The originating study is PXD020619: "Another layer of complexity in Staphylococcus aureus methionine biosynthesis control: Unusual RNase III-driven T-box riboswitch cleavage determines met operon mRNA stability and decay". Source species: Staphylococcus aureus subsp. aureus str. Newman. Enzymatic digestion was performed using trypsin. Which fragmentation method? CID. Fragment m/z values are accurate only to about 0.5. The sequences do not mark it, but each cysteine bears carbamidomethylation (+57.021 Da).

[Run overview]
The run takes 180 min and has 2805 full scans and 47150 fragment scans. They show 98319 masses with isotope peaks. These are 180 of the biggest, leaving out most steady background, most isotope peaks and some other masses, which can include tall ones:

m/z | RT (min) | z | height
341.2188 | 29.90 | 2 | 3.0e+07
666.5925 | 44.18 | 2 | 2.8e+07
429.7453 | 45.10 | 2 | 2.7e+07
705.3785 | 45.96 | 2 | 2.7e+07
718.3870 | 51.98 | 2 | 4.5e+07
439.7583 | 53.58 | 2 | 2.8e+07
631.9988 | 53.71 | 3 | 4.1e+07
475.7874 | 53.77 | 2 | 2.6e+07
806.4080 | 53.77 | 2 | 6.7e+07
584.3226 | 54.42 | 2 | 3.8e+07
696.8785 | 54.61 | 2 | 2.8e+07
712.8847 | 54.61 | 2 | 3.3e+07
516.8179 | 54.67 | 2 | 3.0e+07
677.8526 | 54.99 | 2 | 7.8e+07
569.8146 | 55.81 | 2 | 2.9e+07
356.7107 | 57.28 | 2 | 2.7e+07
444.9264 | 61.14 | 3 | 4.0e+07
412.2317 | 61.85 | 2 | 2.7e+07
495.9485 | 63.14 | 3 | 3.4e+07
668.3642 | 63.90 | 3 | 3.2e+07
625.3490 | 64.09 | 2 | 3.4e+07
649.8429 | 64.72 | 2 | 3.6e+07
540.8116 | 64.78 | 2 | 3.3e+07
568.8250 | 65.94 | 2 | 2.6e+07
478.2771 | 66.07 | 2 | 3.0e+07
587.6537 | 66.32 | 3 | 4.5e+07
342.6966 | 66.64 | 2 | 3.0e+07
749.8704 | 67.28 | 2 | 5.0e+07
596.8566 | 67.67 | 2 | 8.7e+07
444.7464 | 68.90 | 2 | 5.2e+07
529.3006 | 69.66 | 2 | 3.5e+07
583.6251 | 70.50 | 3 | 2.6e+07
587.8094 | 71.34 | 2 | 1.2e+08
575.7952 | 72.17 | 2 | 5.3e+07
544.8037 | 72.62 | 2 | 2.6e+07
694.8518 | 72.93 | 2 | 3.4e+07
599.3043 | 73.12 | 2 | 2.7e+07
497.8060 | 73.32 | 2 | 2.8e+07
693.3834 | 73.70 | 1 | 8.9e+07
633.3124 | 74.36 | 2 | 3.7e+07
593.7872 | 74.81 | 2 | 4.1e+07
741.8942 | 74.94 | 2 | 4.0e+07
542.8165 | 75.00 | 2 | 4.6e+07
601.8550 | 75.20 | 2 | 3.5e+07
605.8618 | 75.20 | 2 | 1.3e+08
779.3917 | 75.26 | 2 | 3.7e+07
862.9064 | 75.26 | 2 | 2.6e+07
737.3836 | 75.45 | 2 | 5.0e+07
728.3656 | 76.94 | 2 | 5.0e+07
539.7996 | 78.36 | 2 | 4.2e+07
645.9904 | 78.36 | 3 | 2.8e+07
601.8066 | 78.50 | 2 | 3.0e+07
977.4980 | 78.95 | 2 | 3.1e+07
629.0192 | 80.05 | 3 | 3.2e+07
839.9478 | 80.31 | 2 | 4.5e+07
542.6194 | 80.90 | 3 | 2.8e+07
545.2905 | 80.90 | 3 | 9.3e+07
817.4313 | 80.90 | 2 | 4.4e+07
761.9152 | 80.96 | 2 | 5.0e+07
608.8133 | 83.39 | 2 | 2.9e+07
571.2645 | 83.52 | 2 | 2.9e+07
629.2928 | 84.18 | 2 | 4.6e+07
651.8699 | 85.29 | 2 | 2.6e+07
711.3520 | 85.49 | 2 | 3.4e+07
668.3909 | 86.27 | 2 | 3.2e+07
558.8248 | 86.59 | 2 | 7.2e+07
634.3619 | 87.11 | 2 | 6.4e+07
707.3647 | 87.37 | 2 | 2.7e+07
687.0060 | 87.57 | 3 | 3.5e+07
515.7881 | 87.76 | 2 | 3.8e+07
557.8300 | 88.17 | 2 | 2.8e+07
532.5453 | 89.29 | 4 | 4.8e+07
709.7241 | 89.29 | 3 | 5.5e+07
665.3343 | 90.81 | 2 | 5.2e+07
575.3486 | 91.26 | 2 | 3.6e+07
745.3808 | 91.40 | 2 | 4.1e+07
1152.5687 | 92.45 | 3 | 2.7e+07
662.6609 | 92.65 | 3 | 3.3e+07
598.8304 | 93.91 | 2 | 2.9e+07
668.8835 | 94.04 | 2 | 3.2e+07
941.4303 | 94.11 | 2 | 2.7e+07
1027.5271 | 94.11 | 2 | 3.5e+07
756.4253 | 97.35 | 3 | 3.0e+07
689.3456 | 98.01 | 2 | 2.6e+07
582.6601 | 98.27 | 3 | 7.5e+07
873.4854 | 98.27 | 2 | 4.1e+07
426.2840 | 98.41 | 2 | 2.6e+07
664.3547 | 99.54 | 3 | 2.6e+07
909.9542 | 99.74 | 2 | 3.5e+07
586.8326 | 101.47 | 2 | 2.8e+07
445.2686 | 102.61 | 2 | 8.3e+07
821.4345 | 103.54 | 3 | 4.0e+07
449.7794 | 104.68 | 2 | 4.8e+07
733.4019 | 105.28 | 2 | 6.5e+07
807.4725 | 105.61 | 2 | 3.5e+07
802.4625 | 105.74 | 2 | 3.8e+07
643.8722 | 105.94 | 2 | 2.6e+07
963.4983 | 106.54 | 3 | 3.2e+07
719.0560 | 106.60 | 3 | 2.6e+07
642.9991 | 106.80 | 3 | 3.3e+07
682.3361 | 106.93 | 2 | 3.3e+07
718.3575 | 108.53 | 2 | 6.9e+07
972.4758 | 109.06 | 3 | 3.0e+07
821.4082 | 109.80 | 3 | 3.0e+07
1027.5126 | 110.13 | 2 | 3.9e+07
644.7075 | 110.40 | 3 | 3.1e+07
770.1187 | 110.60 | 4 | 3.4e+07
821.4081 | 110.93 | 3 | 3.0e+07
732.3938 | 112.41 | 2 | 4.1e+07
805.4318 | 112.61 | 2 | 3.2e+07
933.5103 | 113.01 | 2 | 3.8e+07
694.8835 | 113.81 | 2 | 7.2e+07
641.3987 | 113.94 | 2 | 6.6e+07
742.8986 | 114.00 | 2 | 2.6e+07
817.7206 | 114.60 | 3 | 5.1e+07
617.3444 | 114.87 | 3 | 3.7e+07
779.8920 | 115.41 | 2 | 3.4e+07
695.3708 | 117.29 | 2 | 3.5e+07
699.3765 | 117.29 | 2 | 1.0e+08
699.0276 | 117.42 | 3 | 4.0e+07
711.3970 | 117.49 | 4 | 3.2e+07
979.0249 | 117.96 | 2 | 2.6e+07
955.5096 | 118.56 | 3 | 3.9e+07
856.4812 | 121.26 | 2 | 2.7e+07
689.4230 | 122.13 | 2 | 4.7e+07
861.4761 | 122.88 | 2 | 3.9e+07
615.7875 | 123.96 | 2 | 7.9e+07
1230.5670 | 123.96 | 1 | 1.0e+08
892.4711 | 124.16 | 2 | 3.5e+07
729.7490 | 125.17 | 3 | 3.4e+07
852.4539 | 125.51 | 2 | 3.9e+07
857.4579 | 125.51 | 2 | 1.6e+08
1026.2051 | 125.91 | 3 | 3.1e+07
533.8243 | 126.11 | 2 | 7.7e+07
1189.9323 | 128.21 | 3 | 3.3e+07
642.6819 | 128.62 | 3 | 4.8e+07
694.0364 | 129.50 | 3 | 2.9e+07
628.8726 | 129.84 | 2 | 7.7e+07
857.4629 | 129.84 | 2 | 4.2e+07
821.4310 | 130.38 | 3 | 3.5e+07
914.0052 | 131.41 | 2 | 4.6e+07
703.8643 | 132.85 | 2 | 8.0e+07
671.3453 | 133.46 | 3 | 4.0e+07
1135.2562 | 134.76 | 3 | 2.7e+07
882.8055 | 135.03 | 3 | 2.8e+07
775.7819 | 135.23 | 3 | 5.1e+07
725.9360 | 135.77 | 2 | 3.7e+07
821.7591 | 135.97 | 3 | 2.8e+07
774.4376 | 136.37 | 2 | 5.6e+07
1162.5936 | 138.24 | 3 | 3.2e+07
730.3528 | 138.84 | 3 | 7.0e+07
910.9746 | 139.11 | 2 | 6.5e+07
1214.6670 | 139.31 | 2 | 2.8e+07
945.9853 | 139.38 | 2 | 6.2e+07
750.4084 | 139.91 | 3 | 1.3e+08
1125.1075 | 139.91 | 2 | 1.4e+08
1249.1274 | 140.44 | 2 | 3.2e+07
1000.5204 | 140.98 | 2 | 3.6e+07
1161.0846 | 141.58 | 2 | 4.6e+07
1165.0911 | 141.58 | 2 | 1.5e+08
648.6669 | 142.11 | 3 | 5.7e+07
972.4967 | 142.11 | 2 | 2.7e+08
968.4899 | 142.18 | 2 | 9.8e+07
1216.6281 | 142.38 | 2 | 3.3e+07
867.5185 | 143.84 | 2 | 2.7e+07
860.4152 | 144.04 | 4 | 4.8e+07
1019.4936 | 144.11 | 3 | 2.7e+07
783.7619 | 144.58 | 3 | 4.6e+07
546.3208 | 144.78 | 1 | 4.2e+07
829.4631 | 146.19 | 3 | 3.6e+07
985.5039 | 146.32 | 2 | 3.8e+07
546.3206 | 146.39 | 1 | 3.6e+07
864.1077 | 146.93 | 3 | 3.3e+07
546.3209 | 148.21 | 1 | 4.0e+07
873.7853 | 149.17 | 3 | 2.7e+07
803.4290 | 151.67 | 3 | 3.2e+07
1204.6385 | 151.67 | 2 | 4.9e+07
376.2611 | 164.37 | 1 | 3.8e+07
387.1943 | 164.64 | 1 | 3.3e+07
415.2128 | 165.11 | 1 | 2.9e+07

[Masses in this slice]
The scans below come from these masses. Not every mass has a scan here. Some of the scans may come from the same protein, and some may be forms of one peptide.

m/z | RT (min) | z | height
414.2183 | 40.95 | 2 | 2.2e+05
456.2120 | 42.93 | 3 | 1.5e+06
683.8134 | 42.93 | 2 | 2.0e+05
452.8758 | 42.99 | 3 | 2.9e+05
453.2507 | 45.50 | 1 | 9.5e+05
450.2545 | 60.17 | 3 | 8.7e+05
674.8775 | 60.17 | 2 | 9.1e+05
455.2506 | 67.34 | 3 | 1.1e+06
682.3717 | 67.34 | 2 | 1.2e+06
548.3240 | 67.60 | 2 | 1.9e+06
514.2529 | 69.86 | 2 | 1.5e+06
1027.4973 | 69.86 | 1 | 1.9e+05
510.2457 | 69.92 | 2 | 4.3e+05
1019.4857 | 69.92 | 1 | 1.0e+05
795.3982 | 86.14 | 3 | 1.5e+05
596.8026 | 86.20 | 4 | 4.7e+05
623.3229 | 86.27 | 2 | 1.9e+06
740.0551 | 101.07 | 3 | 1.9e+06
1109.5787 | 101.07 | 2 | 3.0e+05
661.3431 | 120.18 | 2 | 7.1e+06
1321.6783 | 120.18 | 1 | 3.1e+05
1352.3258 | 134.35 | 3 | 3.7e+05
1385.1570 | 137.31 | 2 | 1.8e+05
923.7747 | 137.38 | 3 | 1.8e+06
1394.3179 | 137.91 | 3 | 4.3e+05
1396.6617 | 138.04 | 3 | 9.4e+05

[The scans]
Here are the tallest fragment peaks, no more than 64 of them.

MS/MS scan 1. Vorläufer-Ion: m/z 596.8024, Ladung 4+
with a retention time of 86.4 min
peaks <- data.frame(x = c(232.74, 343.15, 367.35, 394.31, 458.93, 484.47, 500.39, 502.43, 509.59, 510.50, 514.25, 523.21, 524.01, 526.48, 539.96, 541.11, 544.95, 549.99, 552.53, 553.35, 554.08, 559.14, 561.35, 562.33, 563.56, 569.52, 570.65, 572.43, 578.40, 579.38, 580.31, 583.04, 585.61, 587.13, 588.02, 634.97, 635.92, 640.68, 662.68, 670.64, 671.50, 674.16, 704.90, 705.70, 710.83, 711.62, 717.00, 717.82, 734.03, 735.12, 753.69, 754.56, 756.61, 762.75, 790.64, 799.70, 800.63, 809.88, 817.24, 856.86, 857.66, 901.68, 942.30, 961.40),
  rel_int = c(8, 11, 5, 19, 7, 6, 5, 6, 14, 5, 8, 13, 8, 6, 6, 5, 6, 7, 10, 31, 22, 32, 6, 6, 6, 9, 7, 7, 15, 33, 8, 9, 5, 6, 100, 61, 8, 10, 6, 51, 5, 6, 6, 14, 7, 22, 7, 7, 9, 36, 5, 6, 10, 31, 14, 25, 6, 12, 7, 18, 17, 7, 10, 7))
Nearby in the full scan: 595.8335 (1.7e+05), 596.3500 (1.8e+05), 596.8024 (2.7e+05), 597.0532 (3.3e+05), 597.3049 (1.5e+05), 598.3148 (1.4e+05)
Assignment: VK[+8.0142]EHGLDEEAYSYYLDLR[+10.0083]R[+10.0083], probability 99%
From: Asparagine--tRNA ligase (asnS, A6QH05)
Labelled peaks:
232.74,y_3(2+)
394.31,b_7(2+)
502.43,b_4
514.25,b_9-H2O(2+)
523.21,b_9(2+)
553.35,y_8(2+)
559.14,b_10(2+) or b_5
561.35,y_4-H2O
579.38,y_4
580.31,y_4 iso1
634.97,y_9(2+)
640.68,b_11(2+)
670.64,y_10(2+)
734.03,b_18(3+)
735.12,y_11(2+)
756.61,b_13-H2O(2+) or y_18-H2O(3+)
762.75,y_18(3+)
799.70,y_12(2+)
856.86,y_13(2+)
942.30,y_15(2+)

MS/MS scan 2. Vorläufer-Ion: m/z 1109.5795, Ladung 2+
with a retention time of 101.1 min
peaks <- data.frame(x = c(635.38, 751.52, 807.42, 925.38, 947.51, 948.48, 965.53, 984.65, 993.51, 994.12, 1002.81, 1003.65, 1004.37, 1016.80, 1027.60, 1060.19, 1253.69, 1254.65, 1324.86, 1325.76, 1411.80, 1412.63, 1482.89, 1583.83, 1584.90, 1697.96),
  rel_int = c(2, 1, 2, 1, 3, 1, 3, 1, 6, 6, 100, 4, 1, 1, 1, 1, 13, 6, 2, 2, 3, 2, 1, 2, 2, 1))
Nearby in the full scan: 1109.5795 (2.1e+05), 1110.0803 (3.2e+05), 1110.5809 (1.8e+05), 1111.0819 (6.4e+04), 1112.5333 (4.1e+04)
Assignment: VDPPILTASAPEGTSELFHTK[+8.0142], probability 90%
From: Asparagine--tRNA ligase (asnS, A6QH05)
Labelled peaks:
807.42,b_8
947.51,b_10-H2O
948.48,b_10-H2O iso1
965.53,b_10
993.51,y_19-H2O(2+)
1002.81,y_19(2+)
1027.60,y_9
1253.69,y_11
1254.65,y_11 iso1
1411.80,y_13
1412.63,y_13 iso1
1583.83,y_15
1584.90,y_15 iso1

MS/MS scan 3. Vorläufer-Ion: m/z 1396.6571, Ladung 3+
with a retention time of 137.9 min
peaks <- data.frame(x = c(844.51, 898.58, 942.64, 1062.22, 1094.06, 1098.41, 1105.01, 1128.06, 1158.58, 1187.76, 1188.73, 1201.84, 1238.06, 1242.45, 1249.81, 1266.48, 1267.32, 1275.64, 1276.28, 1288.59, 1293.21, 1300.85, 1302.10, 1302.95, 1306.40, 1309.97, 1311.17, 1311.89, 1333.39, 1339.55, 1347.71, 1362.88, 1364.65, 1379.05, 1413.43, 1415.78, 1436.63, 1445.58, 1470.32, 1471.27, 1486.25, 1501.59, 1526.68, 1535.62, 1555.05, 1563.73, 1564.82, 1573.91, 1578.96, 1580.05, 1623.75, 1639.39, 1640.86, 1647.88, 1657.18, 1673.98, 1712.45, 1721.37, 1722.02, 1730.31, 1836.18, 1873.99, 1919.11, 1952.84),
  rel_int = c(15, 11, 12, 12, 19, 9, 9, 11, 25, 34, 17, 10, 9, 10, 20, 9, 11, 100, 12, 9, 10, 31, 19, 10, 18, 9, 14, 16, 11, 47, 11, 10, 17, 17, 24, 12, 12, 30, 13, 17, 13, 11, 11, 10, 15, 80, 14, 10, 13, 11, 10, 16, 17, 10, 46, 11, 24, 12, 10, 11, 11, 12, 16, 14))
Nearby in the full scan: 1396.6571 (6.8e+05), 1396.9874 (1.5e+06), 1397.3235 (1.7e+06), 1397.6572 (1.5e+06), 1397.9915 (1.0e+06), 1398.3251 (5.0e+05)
Assignment: AEGFDDIEWGEDFGAPHETAIANHYDLPVFITNYPTK[+8.0142], probability 90%
From: Asparagine--tRNA ligase (asnS, A6QH05)
Labelled peaks:
844.51,y_7
1187.76,y_10
1188.73,y_10 iso1
1275.64,y_22(2+)
1300.85,y_11
1339.55,y_24(2+)
1364.65,b_12
1415.78,y_12
1470.32,y_26(2+)
1501.59,b_27(2+)
1563.73,y_28(2+)
1578.96,y_13
1580.05,y_13 iso1
1873.99,b_17

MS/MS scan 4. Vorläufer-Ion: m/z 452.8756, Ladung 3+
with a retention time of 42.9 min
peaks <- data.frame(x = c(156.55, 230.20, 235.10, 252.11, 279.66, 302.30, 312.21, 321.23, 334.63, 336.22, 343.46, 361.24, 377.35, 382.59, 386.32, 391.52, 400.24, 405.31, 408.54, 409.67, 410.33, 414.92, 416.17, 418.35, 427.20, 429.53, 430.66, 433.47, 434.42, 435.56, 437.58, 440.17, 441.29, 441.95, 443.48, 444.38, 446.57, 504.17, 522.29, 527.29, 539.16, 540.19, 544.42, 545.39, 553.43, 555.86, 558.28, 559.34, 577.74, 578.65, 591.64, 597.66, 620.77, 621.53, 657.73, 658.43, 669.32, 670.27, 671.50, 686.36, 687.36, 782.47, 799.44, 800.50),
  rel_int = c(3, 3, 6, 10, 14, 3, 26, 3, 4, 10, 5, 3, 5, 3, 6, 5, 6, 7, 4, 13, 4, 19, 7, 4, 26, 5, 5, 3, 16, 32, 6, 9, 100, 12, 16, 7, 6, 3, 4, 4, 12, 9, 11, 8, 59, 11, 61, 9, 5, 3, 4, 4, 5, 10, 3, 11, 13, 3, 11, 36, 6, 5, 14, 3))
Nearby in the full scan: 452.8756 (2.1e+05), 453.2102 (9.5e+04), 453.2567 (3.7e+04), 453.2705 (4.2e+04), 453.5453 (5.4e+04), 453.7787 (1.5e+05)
Assignment: NHGTEFLMDHR, probability 99%
From: Asparagine--tRNA ligase (asnS, A6QH05)
Labelled peaks:
235.10,b_2-NH3
252.11,b_2
279.66,y_4(2+)
312.21,y_2
336.22,y_5(2+)
400.24,b_7(2+)
409.67,y_6(2+)
414.92,y_10(3+)
427.20,y_3
539.16,b_5
544.42,y_9-H2O(2+)
553.43,y_9(2+)
558.28,y_4
559.34,y_4 iso1
669.32,b_6-NH3
670.27,b_6-NH3 iso1
671.50,y_5
686.36,b_6
687.36,b_6 iso1
799.44,b_7
800.50,b_7 iso1

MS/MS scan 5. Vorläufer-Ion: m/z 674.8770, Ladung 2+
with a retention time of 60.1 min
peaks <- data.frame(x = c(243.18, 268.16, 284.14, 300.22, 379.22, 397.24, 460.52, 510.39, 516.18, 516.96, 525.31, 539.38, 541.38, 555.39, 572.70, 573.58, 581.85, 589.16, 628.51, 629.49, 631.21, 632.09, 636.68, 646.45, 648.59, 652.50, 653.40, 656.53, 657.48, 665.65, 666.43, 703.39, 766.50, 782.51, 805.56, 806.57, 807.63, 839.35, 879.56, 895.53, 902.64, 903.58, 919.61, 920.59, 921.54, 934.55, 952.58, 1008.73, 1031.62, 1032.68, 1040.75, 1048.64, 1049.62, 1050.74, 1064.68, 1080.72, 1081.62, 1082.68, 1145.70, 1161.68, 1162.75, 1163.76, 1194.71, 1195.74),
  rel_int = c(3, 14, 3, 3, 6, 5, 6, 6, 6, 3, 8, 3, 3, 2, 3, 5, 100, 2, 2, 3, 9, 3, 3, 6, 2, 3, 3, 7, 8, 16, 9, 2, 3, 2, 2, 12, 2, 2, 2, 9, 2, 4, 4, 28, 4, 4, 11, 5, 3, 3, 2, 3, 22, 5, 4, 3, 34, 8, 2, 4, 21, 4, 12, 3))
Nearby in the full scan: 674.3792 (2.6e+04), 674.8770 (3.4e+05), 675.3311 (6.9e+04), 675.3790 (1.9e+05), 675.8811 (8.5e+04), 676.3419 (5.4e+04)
Assignment: SVLENCK[+8.0142]LELK[+8.0142], probability 99%
From: Asparagine--tRNA ligase (asnS, A6QH05)
Labelled peaks:
268.16,y_2
300.22,b_3
379.22,y_3-H2O
397.24,y_3
510.39,y_4
525.31,b_5-H2O or y_8(2+)
581.85,y_9(2+)
628.51,y_5-H2O
629.49,y_5-NH3
646.45,y_5
665.65,prec-H2O(2+)
703.39,b_6
806.57,y_6
807.63,y_6 iso1
902.64,y_7-H2O
903.58,y_7-NH3
920.59,y_7
921.54,y_7 iso1
934.55,b_8-H2O
952.58,b_8
1031.62,y_8-H2O
1049.62,y_8
1050.74,y_8 iso1
1064.68,b_9-NH3
1081.62,b_9
1082.68,b_9 iso1
1145.70,y_9-NH3
1162.75,y_9
1163.76,y_9 iso1
1194.71,b_10
1195.74,b_10 iso1

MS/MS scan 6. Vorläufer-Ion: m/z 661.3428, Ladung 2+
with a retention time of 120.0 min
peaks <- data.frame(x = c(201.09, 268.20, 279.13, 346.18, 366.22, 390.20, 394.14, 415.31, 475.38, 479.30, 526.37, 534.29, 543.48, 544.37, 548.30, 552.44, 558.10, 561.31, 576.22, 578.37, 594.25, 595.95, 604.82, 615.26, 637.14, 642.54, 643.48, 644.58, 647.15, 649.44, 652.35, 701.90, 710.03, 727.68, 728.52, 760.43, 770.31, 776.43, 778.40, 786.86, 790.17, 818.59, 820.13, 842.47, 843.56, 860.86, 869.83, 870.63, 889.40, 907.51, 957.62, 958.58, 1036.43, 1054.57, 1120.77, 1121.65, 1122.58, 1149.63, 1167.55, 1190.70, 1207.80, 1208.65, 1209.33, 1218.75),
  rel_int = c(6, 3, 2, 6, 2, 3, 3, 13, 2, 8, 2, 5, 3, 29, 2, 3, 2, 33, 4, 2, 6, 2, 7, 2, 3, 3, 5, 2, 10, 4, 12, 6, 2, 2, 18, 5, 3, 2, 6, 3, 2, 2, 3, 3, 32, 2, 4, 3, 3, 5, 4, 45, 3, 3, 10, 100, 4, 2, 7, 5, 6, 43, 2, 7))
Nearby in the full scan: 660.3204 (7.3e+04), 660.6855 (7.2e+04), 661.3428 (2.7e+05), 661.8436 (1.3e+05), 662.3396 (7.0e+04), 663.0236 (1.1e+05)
Assignment: ISYDDAIEFLK[+8.0142], probability 99%
From: Asparagine--tRNA ligase (asnS, A6QH05)
Labelled peaks:
201.09,b_2
268.20,y_2
346.18,b_3-H2O
415.31,y_3
479.30,b_4
526.37,y_4-H2O
544.37,y_4
561.31,y_9(2+)
576.22,b_5-H2O
594.25,b_5
604.82,y_10(2+)
652.35,prec-H2O(2+)
728.52,y_6
760.43,b_7-H2O
778.40,b_7
843.56,y_7
889.40,b_8-H2O
907.51,b_8
958.58,y_8
1036.43,b_9-H2O
1054.57,b_9
1121.65,y_9
1122.58,y_9 iso1
1149.63,b_10-H2O
1167.55,b_10
1190.70,y_10-H2O
1208.65,y_10

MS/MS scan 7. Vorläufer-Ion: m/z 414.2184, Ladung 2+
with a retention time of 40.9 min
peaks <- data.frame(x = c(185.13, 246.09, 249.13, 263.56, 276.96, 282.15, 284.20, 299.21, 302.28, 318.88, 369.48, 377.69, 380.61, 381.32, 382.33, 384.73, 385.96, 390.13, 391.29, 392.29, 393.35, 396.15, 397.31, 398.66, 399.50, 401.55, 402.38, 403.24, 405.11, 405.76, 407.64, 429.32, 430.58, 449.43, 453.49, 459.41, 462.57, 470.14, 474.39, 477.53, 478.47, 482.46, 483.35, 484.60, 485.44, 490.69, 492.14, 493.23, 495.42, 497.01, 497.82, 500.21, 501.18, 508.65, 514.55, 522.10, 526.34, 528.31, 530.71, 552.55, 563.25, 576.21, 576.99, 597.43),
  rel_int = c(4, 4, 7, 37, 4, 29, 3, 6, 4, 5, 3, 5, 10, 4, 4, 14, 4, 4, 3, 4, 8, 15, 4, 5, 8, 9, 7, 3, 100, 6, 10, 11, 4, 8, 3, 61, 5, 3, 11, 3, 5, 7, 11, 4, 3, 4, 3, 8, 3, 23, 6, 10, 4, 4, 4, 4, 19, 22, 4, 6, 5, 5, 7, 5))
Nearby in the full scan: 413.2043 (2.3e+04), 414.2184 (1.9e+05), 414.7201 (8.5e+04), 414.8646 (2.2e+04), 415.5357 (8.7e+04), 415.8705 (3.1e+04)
Assignment: ETAPFPR[+10.0083], probability 98%
From: Asparagine--tRNA ligase (asnS, A6QH05)
Labelled peaks:
185.13,y_1
263.56,y_4(2+)
282.15,y_2
284.20,b_3-H2O
302.28,b_3
381.32,b_4-H2O
405.11,prec-H2O(2+)
429.32,y_3
526.34,y_4
528.31,b_5-H2O
597.43,y_5

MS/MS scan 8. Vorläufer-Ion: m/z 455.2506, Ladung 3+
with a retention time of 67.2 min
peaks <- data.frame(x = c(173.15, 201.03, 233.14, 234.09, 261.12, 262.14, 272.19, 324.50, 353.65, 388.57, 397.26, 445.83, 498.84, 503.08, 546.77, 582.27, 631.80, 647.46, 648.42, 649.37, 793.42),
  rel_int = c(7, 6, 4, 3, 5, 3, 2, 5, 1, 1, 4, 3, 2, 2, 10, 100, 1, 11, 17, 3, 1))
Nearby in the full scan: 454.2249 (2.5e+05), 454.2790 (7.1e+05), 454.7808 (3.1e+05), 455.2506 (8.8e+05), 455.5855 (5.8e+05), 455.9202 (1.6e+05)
Assignment: TVAWISGVEHVR[+10.0083], probability 99%
From: Asparagine--tRNA ligase (asnS, A6QH05)
Labelled peaks:
173.15,a_2
201.03,b_2
272.19,b_3
397.26,y_7(2+)
546.77,y_9(2+)
582.27,y_10(2+)
793.42,y_7

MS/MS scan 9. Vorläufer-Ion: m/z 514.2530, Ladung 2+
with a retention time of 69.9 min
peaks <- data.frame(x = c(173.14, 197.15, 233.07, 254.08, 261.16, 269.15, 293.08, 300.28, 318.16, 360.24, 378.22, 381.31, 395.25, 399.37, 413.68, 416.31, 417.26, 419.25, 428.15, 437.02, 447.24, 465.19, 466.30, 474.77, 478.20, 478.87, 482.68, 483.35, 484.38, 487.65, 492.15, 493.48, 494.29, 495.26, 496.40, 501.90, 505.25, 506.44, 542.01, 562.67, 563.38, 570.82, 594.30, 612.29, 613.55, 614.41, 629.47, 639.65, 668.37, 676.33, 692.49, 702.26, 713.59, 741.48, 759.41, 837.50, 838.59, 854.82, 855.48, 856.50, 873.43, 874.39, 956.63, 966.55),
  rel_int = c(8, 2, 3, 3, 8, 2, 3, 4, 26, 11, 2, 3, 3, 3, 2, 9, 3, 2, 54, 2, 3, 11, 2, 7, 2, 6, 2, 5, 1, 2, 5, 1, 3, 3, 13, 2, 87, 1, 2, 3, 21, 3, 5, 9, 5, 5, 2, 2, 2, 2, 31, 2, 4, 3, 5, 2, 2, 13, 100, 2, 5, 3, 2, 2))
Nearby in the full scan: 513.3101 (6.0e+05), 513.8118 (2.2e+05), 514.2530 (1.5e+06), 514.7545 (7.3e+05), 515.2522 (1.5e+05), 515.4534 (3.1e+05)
Assignment: ATYEFFNK[+8.0142], probability 99%
From: Asparagine--tRNA ligase (asnS, A6QH05)
Labelled peaks:
173.14,b_2
269.15,y_2
318.16,b_3-H2O
399.37,y_3-NH3
416.31,y_3
417.26,y_3 iso1
428.15,y_6(2+)
447.24,b_4-H2O
465.19,b_4
466.30,b_4 iso1
478.87,y_7(2+)
505.25,prec-H2O(2+)
563.38,y_4
594.30,b_5-H2O
612.29,b_5
692.49,y_5
741.48,b_6-H2O
759.41,b_6
837.50,y_6-H2O
855.48,y_6
873.43,b_7
874.39,b_7 iso1
956.63,y_7

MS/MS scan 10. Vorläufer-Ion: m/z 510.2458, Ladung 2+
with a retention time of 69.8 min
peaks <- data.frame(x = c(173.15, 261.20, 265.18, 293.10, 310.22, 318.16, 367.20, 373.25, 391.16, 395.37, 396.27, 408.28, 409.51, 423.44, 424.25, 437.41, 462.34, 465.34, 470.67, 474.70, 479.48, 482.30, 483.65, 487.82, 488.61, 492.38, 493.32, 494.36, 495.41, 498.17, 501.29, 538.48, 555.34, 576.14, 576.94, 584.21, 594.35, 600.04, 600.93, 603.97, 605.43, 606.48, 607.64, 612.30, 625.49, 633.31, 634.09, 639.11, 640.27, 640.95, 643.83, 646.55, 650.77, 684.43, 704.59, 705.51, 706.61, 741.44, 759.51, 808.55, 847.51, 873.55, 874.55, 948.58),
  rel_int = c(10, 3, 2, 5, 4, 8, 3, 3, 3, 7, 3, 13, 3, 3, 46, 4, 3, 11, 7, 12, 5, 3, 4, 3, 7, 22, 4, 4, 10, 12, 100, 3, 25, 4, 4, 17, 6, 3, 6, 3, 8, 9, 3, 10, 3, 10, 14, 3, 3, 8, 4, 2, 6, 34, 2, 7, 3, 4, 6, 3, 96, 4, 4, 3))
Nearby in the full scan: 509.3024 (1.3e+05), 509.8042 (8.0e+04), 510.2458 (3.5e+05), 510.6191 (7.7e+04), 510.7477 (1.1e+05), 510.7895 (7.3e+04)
Relative to scan 9, this peptide measures about 8.01 Da lighter. The peaks in common include that scan's b_2, b_4, b_5, b_6 and b_7. Moved by the same mass: scan 9's y_2 to 261.20, y_3 to 408.28, y_4 to 555.34, y_5 to 684.43, y_6 to 847.51.
Assignment: ATYEFFNK, probability 99%
From: Asparagine--tRNA ligase (asnS, A6QH05)
Labelled peaks:
173.15,b_2
261.20,y_2
318.16,b_3-H2O
408.28,y_3
424.25,y_6(2+)
465.34,b_4
474.70,y_7(2+)
501.29,prec-H2O(2+)
555.34,y_4
594.35,b_5-H2O
612.30,b_5
684.43,y_5
741.44,b_6-H2O
759.51,b_6
847.51,y_6
873.55,b_7
948.58,y_7

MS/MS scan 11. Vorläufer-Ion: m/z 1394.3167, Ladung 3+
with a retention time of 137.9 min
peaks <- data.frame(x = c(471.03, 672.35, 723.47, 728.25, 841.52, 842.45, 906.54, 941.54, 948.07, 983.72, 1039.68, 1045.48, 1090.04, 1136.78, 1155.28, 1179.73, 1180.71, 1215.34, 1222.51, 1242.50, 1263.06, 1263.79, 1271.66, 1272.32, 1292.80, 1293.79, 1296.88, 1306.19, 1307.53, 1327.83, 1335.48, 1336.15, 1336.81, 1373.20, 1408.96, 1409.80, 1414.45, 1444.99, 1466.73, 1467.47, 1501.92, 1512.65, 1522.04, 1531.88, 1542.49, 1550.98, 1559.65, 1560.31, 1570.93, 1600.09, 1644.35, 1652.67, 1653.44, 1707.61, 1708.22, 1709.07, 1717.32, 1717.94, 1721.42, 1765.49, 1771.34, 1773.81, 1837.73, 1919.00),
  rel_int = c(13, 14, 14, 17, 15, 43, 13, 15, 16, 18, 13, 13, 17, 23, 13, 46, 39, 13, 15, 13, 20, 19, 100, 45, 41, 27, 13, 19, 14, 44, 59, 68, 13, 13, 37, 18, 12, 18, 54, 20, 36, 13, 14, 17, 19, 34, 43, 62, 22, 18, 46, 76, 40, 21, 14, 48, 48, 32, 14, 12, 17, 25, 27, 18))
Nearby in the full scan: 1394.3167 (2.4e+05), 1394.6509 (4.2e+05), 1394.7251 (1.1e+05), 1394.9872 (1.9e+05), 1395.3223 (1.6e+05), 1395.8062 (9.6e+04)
Against scan 3, this peptide measures about 7.02 Da lighter. The peaks in common include that scan's b_27(2+). Moved by the same mass, divided by the ion's charge: scan 3's y_22(2+) to 1271.66, y_24(2+) to 1336.15, y_26(2+) to 1466.73.
Assignment: AEGFDDIEWGEDFGAPHETAIAN[+0.9840]HYDLPVFITNYPTK, probability 80%
From: Asparagine--tRNA ligase (asnS, A6QH05), if the peptide is right
Labelled peaks:
723.47,y_6
983.72,y_8
1039.68,y_18(2+)
1045.48,b_9-H2O
1090.04,y_19(2+)
1179.73,y_10
1180.71,y_10 iso1
1271.66,y_22(2+)
1292.80,y_11
1293.79,y_11 iso1
1306.19,b_24(2+)
1307.53,y_23(2+)
1327.83,y_35(3+)
1336.15,y_24(2+)
1408.96,y_25(2+)
1444.99,b_26(2+)
1466.73,y_26(2+)
1501.92,b_27(2+)
1559.65,y_28(2+)
1570.93,y_13
1600.09,b_29(2+)
1652.67,y_29(2+)
1717.32,y_30(2+)
1771.34,b_32-H2O(2+)
1773.81,y_31(2+)
1837.73,b_33(2+)
1919.00,b_34(2+)

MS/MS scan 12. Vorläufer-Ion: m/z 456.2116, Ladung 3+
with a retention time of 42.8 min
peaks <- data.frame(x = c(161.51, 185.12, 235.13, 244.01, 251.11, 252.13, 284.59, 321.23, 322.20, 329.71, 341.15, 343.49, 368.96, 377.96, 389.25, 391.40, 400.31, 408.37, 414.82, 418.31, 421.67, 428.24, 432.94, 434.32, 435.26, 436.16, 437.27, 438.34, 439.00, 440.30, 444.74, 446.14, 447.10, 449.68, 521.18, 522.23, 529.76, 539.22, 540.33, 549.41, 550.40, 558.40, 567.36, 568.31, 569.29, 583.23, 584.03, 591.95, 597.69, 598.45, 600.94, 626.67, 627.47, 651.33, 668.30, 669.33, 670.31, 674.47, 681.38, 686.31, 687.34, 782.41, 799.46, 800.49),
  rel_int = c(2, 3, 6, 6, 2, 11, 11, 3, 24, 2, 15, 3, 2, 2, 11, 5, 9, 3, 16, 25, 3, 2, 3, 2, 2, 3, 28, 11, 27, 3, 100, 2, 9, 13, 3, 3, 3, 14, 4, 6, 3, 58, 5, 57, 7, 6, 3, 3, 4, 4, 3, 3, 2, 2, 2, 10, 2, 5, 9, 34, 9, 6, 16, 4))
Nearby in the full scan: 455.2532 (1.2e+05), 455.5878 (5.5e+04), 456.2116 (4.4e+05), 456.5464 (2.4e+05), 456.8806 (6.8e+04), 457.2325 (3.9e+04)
Compared with scan 4, this peptide measures about 10.01 Da heavier. Shared peaks include that scan's b_2, b_5, b_6, b_7 and b_7(2+). Shifted by that mass, divided by the ion's charge: that scan's y_2 to 322.20, y_3 to 437.27, y_4 to 568.31, y_4(2+) to 284.59, y_5 to 681.38.
Assignment: NHGTEFLMDHR[+10.0083], probability 99%
From: Asparagine--tRNA ligase (asnS, A6QH05)
Labelled peaks:
185.12,y_1
235.13,b_2-NH3
252.13,b_2
284.59,y_4(2+)
322.20,y_2
341.15,y_5(2+)
400.31,b_7(2+)
414.82,y_6(2+)
418.31,y_10(3+)
437.27,y_3
438.34,y_3 iso1
529.76,y_8(2+)
539.22,b_5
540.33,b_5 iso1
558.40,y_9(2+)
568.31,y_4
569.29,y_4 iso1
591.95,b_10(2+)
668.30,b_6-H2O
669.33,b_6-NH3
670.31,b_6-NH3 iso1
681.38,y_5
686.31,b_6
687.34,b_6 iso1
782.41,b_7-NH3
799.46,b_7
800.49,b_7 iso1

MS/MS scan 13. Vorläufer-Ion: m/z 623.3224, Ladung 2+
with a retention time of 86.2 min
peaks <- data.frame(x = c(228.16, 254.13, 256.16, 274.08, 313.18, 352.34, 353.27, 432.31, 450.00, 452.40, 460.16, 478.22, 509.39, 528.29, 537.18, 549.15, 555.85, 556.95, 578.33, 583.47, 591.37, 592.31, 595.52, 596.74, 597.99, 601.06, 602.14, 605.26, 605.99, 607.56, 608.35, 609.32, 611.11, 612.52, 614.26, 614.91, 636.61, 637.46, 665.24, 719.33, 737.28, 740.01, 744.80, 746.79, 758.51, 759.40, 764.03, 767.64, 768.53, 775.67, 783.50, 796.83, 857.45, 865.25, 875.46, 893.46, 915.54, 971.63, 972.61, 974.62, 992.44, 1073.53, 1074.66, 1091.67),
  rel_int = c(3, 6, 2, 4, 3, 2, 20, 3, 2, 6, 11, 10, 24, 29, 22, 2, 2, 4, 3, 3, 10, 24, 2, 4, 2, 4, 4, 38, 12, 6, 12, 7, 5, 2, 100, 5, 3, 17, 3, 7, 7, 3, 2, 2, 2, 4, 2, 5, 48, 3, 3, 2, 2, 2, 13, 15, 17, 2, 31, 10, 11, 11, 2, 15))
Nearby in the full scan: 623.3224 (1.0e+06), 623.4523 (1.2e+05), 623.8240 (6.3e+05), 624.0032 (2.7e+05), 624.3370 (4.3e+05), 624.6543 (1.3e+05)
Assignment: DGTGFMQGVVVK[+8.0142], probability 99%
From: Asparagine--tRNA ligase (asnS, A6QH05)
Labelled peaks:
254.13,y_2
256.16,b_3-H2O
274.08,b_3
313.18,b_4-H2O
353.27,y_3
452.40,y_4
460.16,b_5-H2O
478.22,b_5
509.39,y_5
528.29,y_10-H2O(2+)
591.37,b_6-H2O
614.26,prec-H2O(2+)
637.46,y_6
719.33,b_7-H2O
737.28,b_7
768.53,y_7
875.46,b_9-H2O
893.46,b_9
915.54,y_8
972.61,y_9
974.62,b_10-H2O
992.44,b_10
1073.53,y_10 or b_11-H2O
1091.67,b_11

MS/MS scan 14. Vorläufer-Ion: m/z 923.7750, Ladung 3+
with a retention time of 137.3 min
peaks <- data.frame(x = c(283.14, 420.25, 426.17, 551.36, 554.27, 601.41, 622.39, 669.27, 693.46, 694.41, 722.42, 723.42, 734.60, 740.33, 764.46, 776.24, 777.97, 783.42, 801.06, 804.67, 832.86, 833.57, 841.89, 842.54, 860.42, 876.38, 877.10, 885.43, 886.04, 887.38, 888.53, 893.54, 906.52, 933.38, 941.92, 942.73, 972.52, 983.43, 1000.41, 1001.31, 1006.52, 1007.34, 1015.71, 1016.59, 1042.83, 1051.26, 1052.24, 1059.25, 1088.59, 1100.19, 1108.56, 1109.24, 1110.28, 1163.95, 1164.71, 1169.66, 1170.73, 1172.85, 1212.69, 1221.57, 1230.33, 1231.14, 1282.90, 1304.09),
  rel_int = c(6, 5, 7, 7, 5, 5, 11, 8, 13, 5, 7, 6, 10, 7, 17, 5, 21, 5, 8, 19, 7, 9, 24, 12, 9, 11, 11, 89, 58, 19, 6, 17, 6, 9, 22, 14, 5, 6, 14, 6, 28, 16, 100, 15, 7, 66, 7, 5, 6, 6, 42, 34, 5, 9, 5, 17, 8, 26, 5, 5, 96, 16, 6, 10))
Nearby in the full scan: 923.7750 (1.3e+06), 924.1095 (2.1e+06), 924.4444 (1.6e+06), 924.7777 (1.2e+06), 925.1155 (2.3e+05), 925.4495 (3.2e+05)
Assignment: YFDQDAFLSQSGQLYLEAAAMAHGK[+8.0142], probability 99%
From: Asparagine--tRNA ligase (asnS, A6QH05)
Labelled peaks:
283.14,a_2
420.25,y_4
426.17,b_3
551.36,y_5
554.27,b_4
622.39,y_6
669.27,b_5
693.46,y_7
694.41,y_7 iso1
722.42,b_6-H2O
734.60,y_14(2+)
740.33,b_6
764.46,y_8
777.97,y_15(2+)
801.06,b_14(2+)
841.89,y_16(2+)
876.38,y_9-NH3 or y_17-H2O(2+)
885.43,y_17(2+)
887.38,b_7
888.53,b_7 iso1
893.54,y_9
941.92,y_18(2+)
972.52,a_8
983.43,b_8-NH3
1000.41,b_8
1001.31,b_8 iso1
1006.52,y_10
1007.34,y_10 iso1
1015.71,y_19(2+)
1051.26,y_20(2+)
1108.56,y_21(2+)
1169.66,y_11
1170.73,y_11 iso1
1172.85,y_22(2+)
1230.33,y_23(2+)
1304.09,y_24(2+)

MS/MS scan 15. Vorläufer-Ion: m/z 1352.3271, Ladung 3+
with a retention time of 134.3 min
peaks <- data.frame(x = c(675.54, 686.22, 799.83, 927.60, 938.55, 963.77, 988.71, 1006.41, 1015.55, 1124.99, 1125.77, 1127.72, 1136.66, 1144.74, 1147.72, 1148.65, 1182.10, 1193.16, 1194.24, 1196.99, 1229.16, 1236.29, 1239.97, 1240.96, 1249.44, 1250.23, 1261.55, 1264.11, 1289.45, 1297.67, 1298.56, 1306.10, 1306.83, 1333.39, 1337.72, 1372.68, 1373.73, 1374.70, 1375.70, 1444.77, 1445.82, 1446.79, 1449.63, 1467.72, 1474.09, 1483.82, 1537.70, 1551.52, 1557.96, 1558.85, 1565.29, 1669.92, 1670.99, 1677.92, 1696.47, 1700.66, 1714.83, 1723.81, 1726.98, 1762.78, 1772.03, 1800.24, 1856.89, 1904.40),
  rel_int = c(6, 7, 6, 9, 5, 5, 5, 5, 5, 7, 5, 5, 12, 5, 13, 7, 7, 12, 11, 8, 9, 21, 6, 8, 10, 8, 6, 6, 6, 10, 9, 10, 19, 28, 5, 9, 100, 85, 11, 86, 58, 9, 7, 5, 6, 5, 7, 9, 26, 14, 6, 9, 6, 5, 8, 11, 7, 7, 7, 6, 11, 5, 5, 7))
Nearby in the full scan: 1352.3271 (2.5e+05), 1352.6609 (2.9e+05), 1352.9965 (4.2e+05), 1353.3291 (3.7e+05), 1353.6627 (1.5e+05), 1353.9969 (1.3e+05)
Assignment: IK[+8.0142]PFYMQPNPENEETVLCADLIAPEGYGEIIGGSER[+10.0083], probability 90%
From: Asparagine--tRNA ligase (asnS, A6QH05)
Labelled peaks:
927.60,y_9
963.77,b_16(2+)
1127.72,b_9
1147.72,y_11
1148.65,y_11 iso1
1193.16,b_20(2+)
1249.44,b_21(2+)
1306.10,b_22(2+)
1373.73,y_13
1374.70,y_13 iso1
1444.77,y_14
1445.82,y_14 iso1
1467.72,b_12
1557.96,y_15
1558.85,y_15 iso1
1856.89,y_18

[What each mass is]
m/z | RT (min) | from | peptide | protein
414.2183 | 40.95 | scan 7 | ETAPFPR[+10.0083] | asnS
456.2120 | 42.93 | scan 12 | NHGTEFLMDHR[+10.0083] | asnS
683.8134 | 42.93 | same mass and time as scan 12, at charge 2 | NHGTEFLMDHR[+10.0083] | asnS
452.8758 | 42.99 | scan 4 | NHGTEFLMDHR | asnS
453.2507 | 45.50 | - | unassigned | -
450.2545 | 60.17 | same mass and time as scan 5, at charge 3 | SVLENCK[+8.0142]LELK[+8.0142] | asnS
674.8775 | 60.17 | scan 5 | SVLENCK[+8.0142]LELK[+8.0142] | asnS
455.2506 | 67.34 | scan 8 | TVAWISGVEHVR[+10.0083] | asnS
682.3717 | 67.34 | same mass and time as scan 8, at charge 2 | TVAWISGVEHVR[+10.0083] | asnS
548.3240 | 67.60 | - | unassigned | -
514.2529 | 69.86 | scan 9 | ATYEFFNK[+8.0142] | asnS
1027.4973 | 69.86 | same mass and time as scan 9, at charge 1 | ATYEFFNK[+8.0142] | asnS
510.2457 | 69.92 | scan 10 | ATYEFFNK | asnS
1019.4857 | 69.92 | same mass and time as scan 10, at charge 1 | ATYEFFNK | asnS
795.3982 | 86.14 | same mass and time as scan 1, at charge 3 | VK[+8.0142]EHGLDEEAYSYYLDLR[+10.0083]R[+10.0083] | asnS
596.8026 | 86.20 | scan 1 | VK[+8.0142]EHGLDEEAYSYYLDLR[+10.0083]R[+10.0083] | asnS
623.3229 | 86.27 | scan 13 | DGTGFMQGVVVK[+8.0142] | asnS
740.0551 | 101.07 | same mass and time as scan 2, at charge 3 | VDPPILTASAPEGTSELFHTK[+8.0142] | asnS
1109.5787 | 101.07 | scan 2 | VDPPILTASAPEGTSELFHTK[+8.0142] | asnS
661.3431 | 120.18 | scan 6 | ISYDDAIEFLK[+8.0142] | asnS
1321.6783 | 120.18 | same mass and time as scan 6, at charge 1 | ISYDDAIEFLK[+8.0142] | asnS
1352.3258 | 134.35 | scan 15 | IK[+8.0142]PFYMQPNPENEETVLCADLIAPEGYGEIIGGSER[+10.0083] | asnS
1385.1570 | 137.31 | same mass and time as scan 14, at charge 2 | YFDQDAFLSQSGQLYLEAAAMAHGK[+8.0142] | asnS
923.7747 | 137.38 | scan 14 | YFDQDAFLSQSGQLYLEAAAMAHGK[+8.0142] | asnS
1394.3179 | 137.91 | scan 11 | AEGFDDIEWGEDFGAPHETAIAN[+0.9840]HYDLPVFITNYPTK (uncertain) | asnS, if the peptide is right
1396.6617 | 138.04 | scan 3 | AEGFDDIEWGEDFGAPHETAIANHYDLPVFITNYPTK[+8.0142] | asnS

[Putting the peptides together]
- Scans 1, 2, 3, 4, 5, 6, 7, 8, 9, 10, 12, 13, 14 and 15: 12 peptides of Asparagine--tRNA ligase (asnS, A6QH05). These scans cover residues 38-49, 107-117, 139-146, 152-197, 248-258, 277-360, 371-389 and 405-423 of its 430 residues. Scan 11 may belong here too.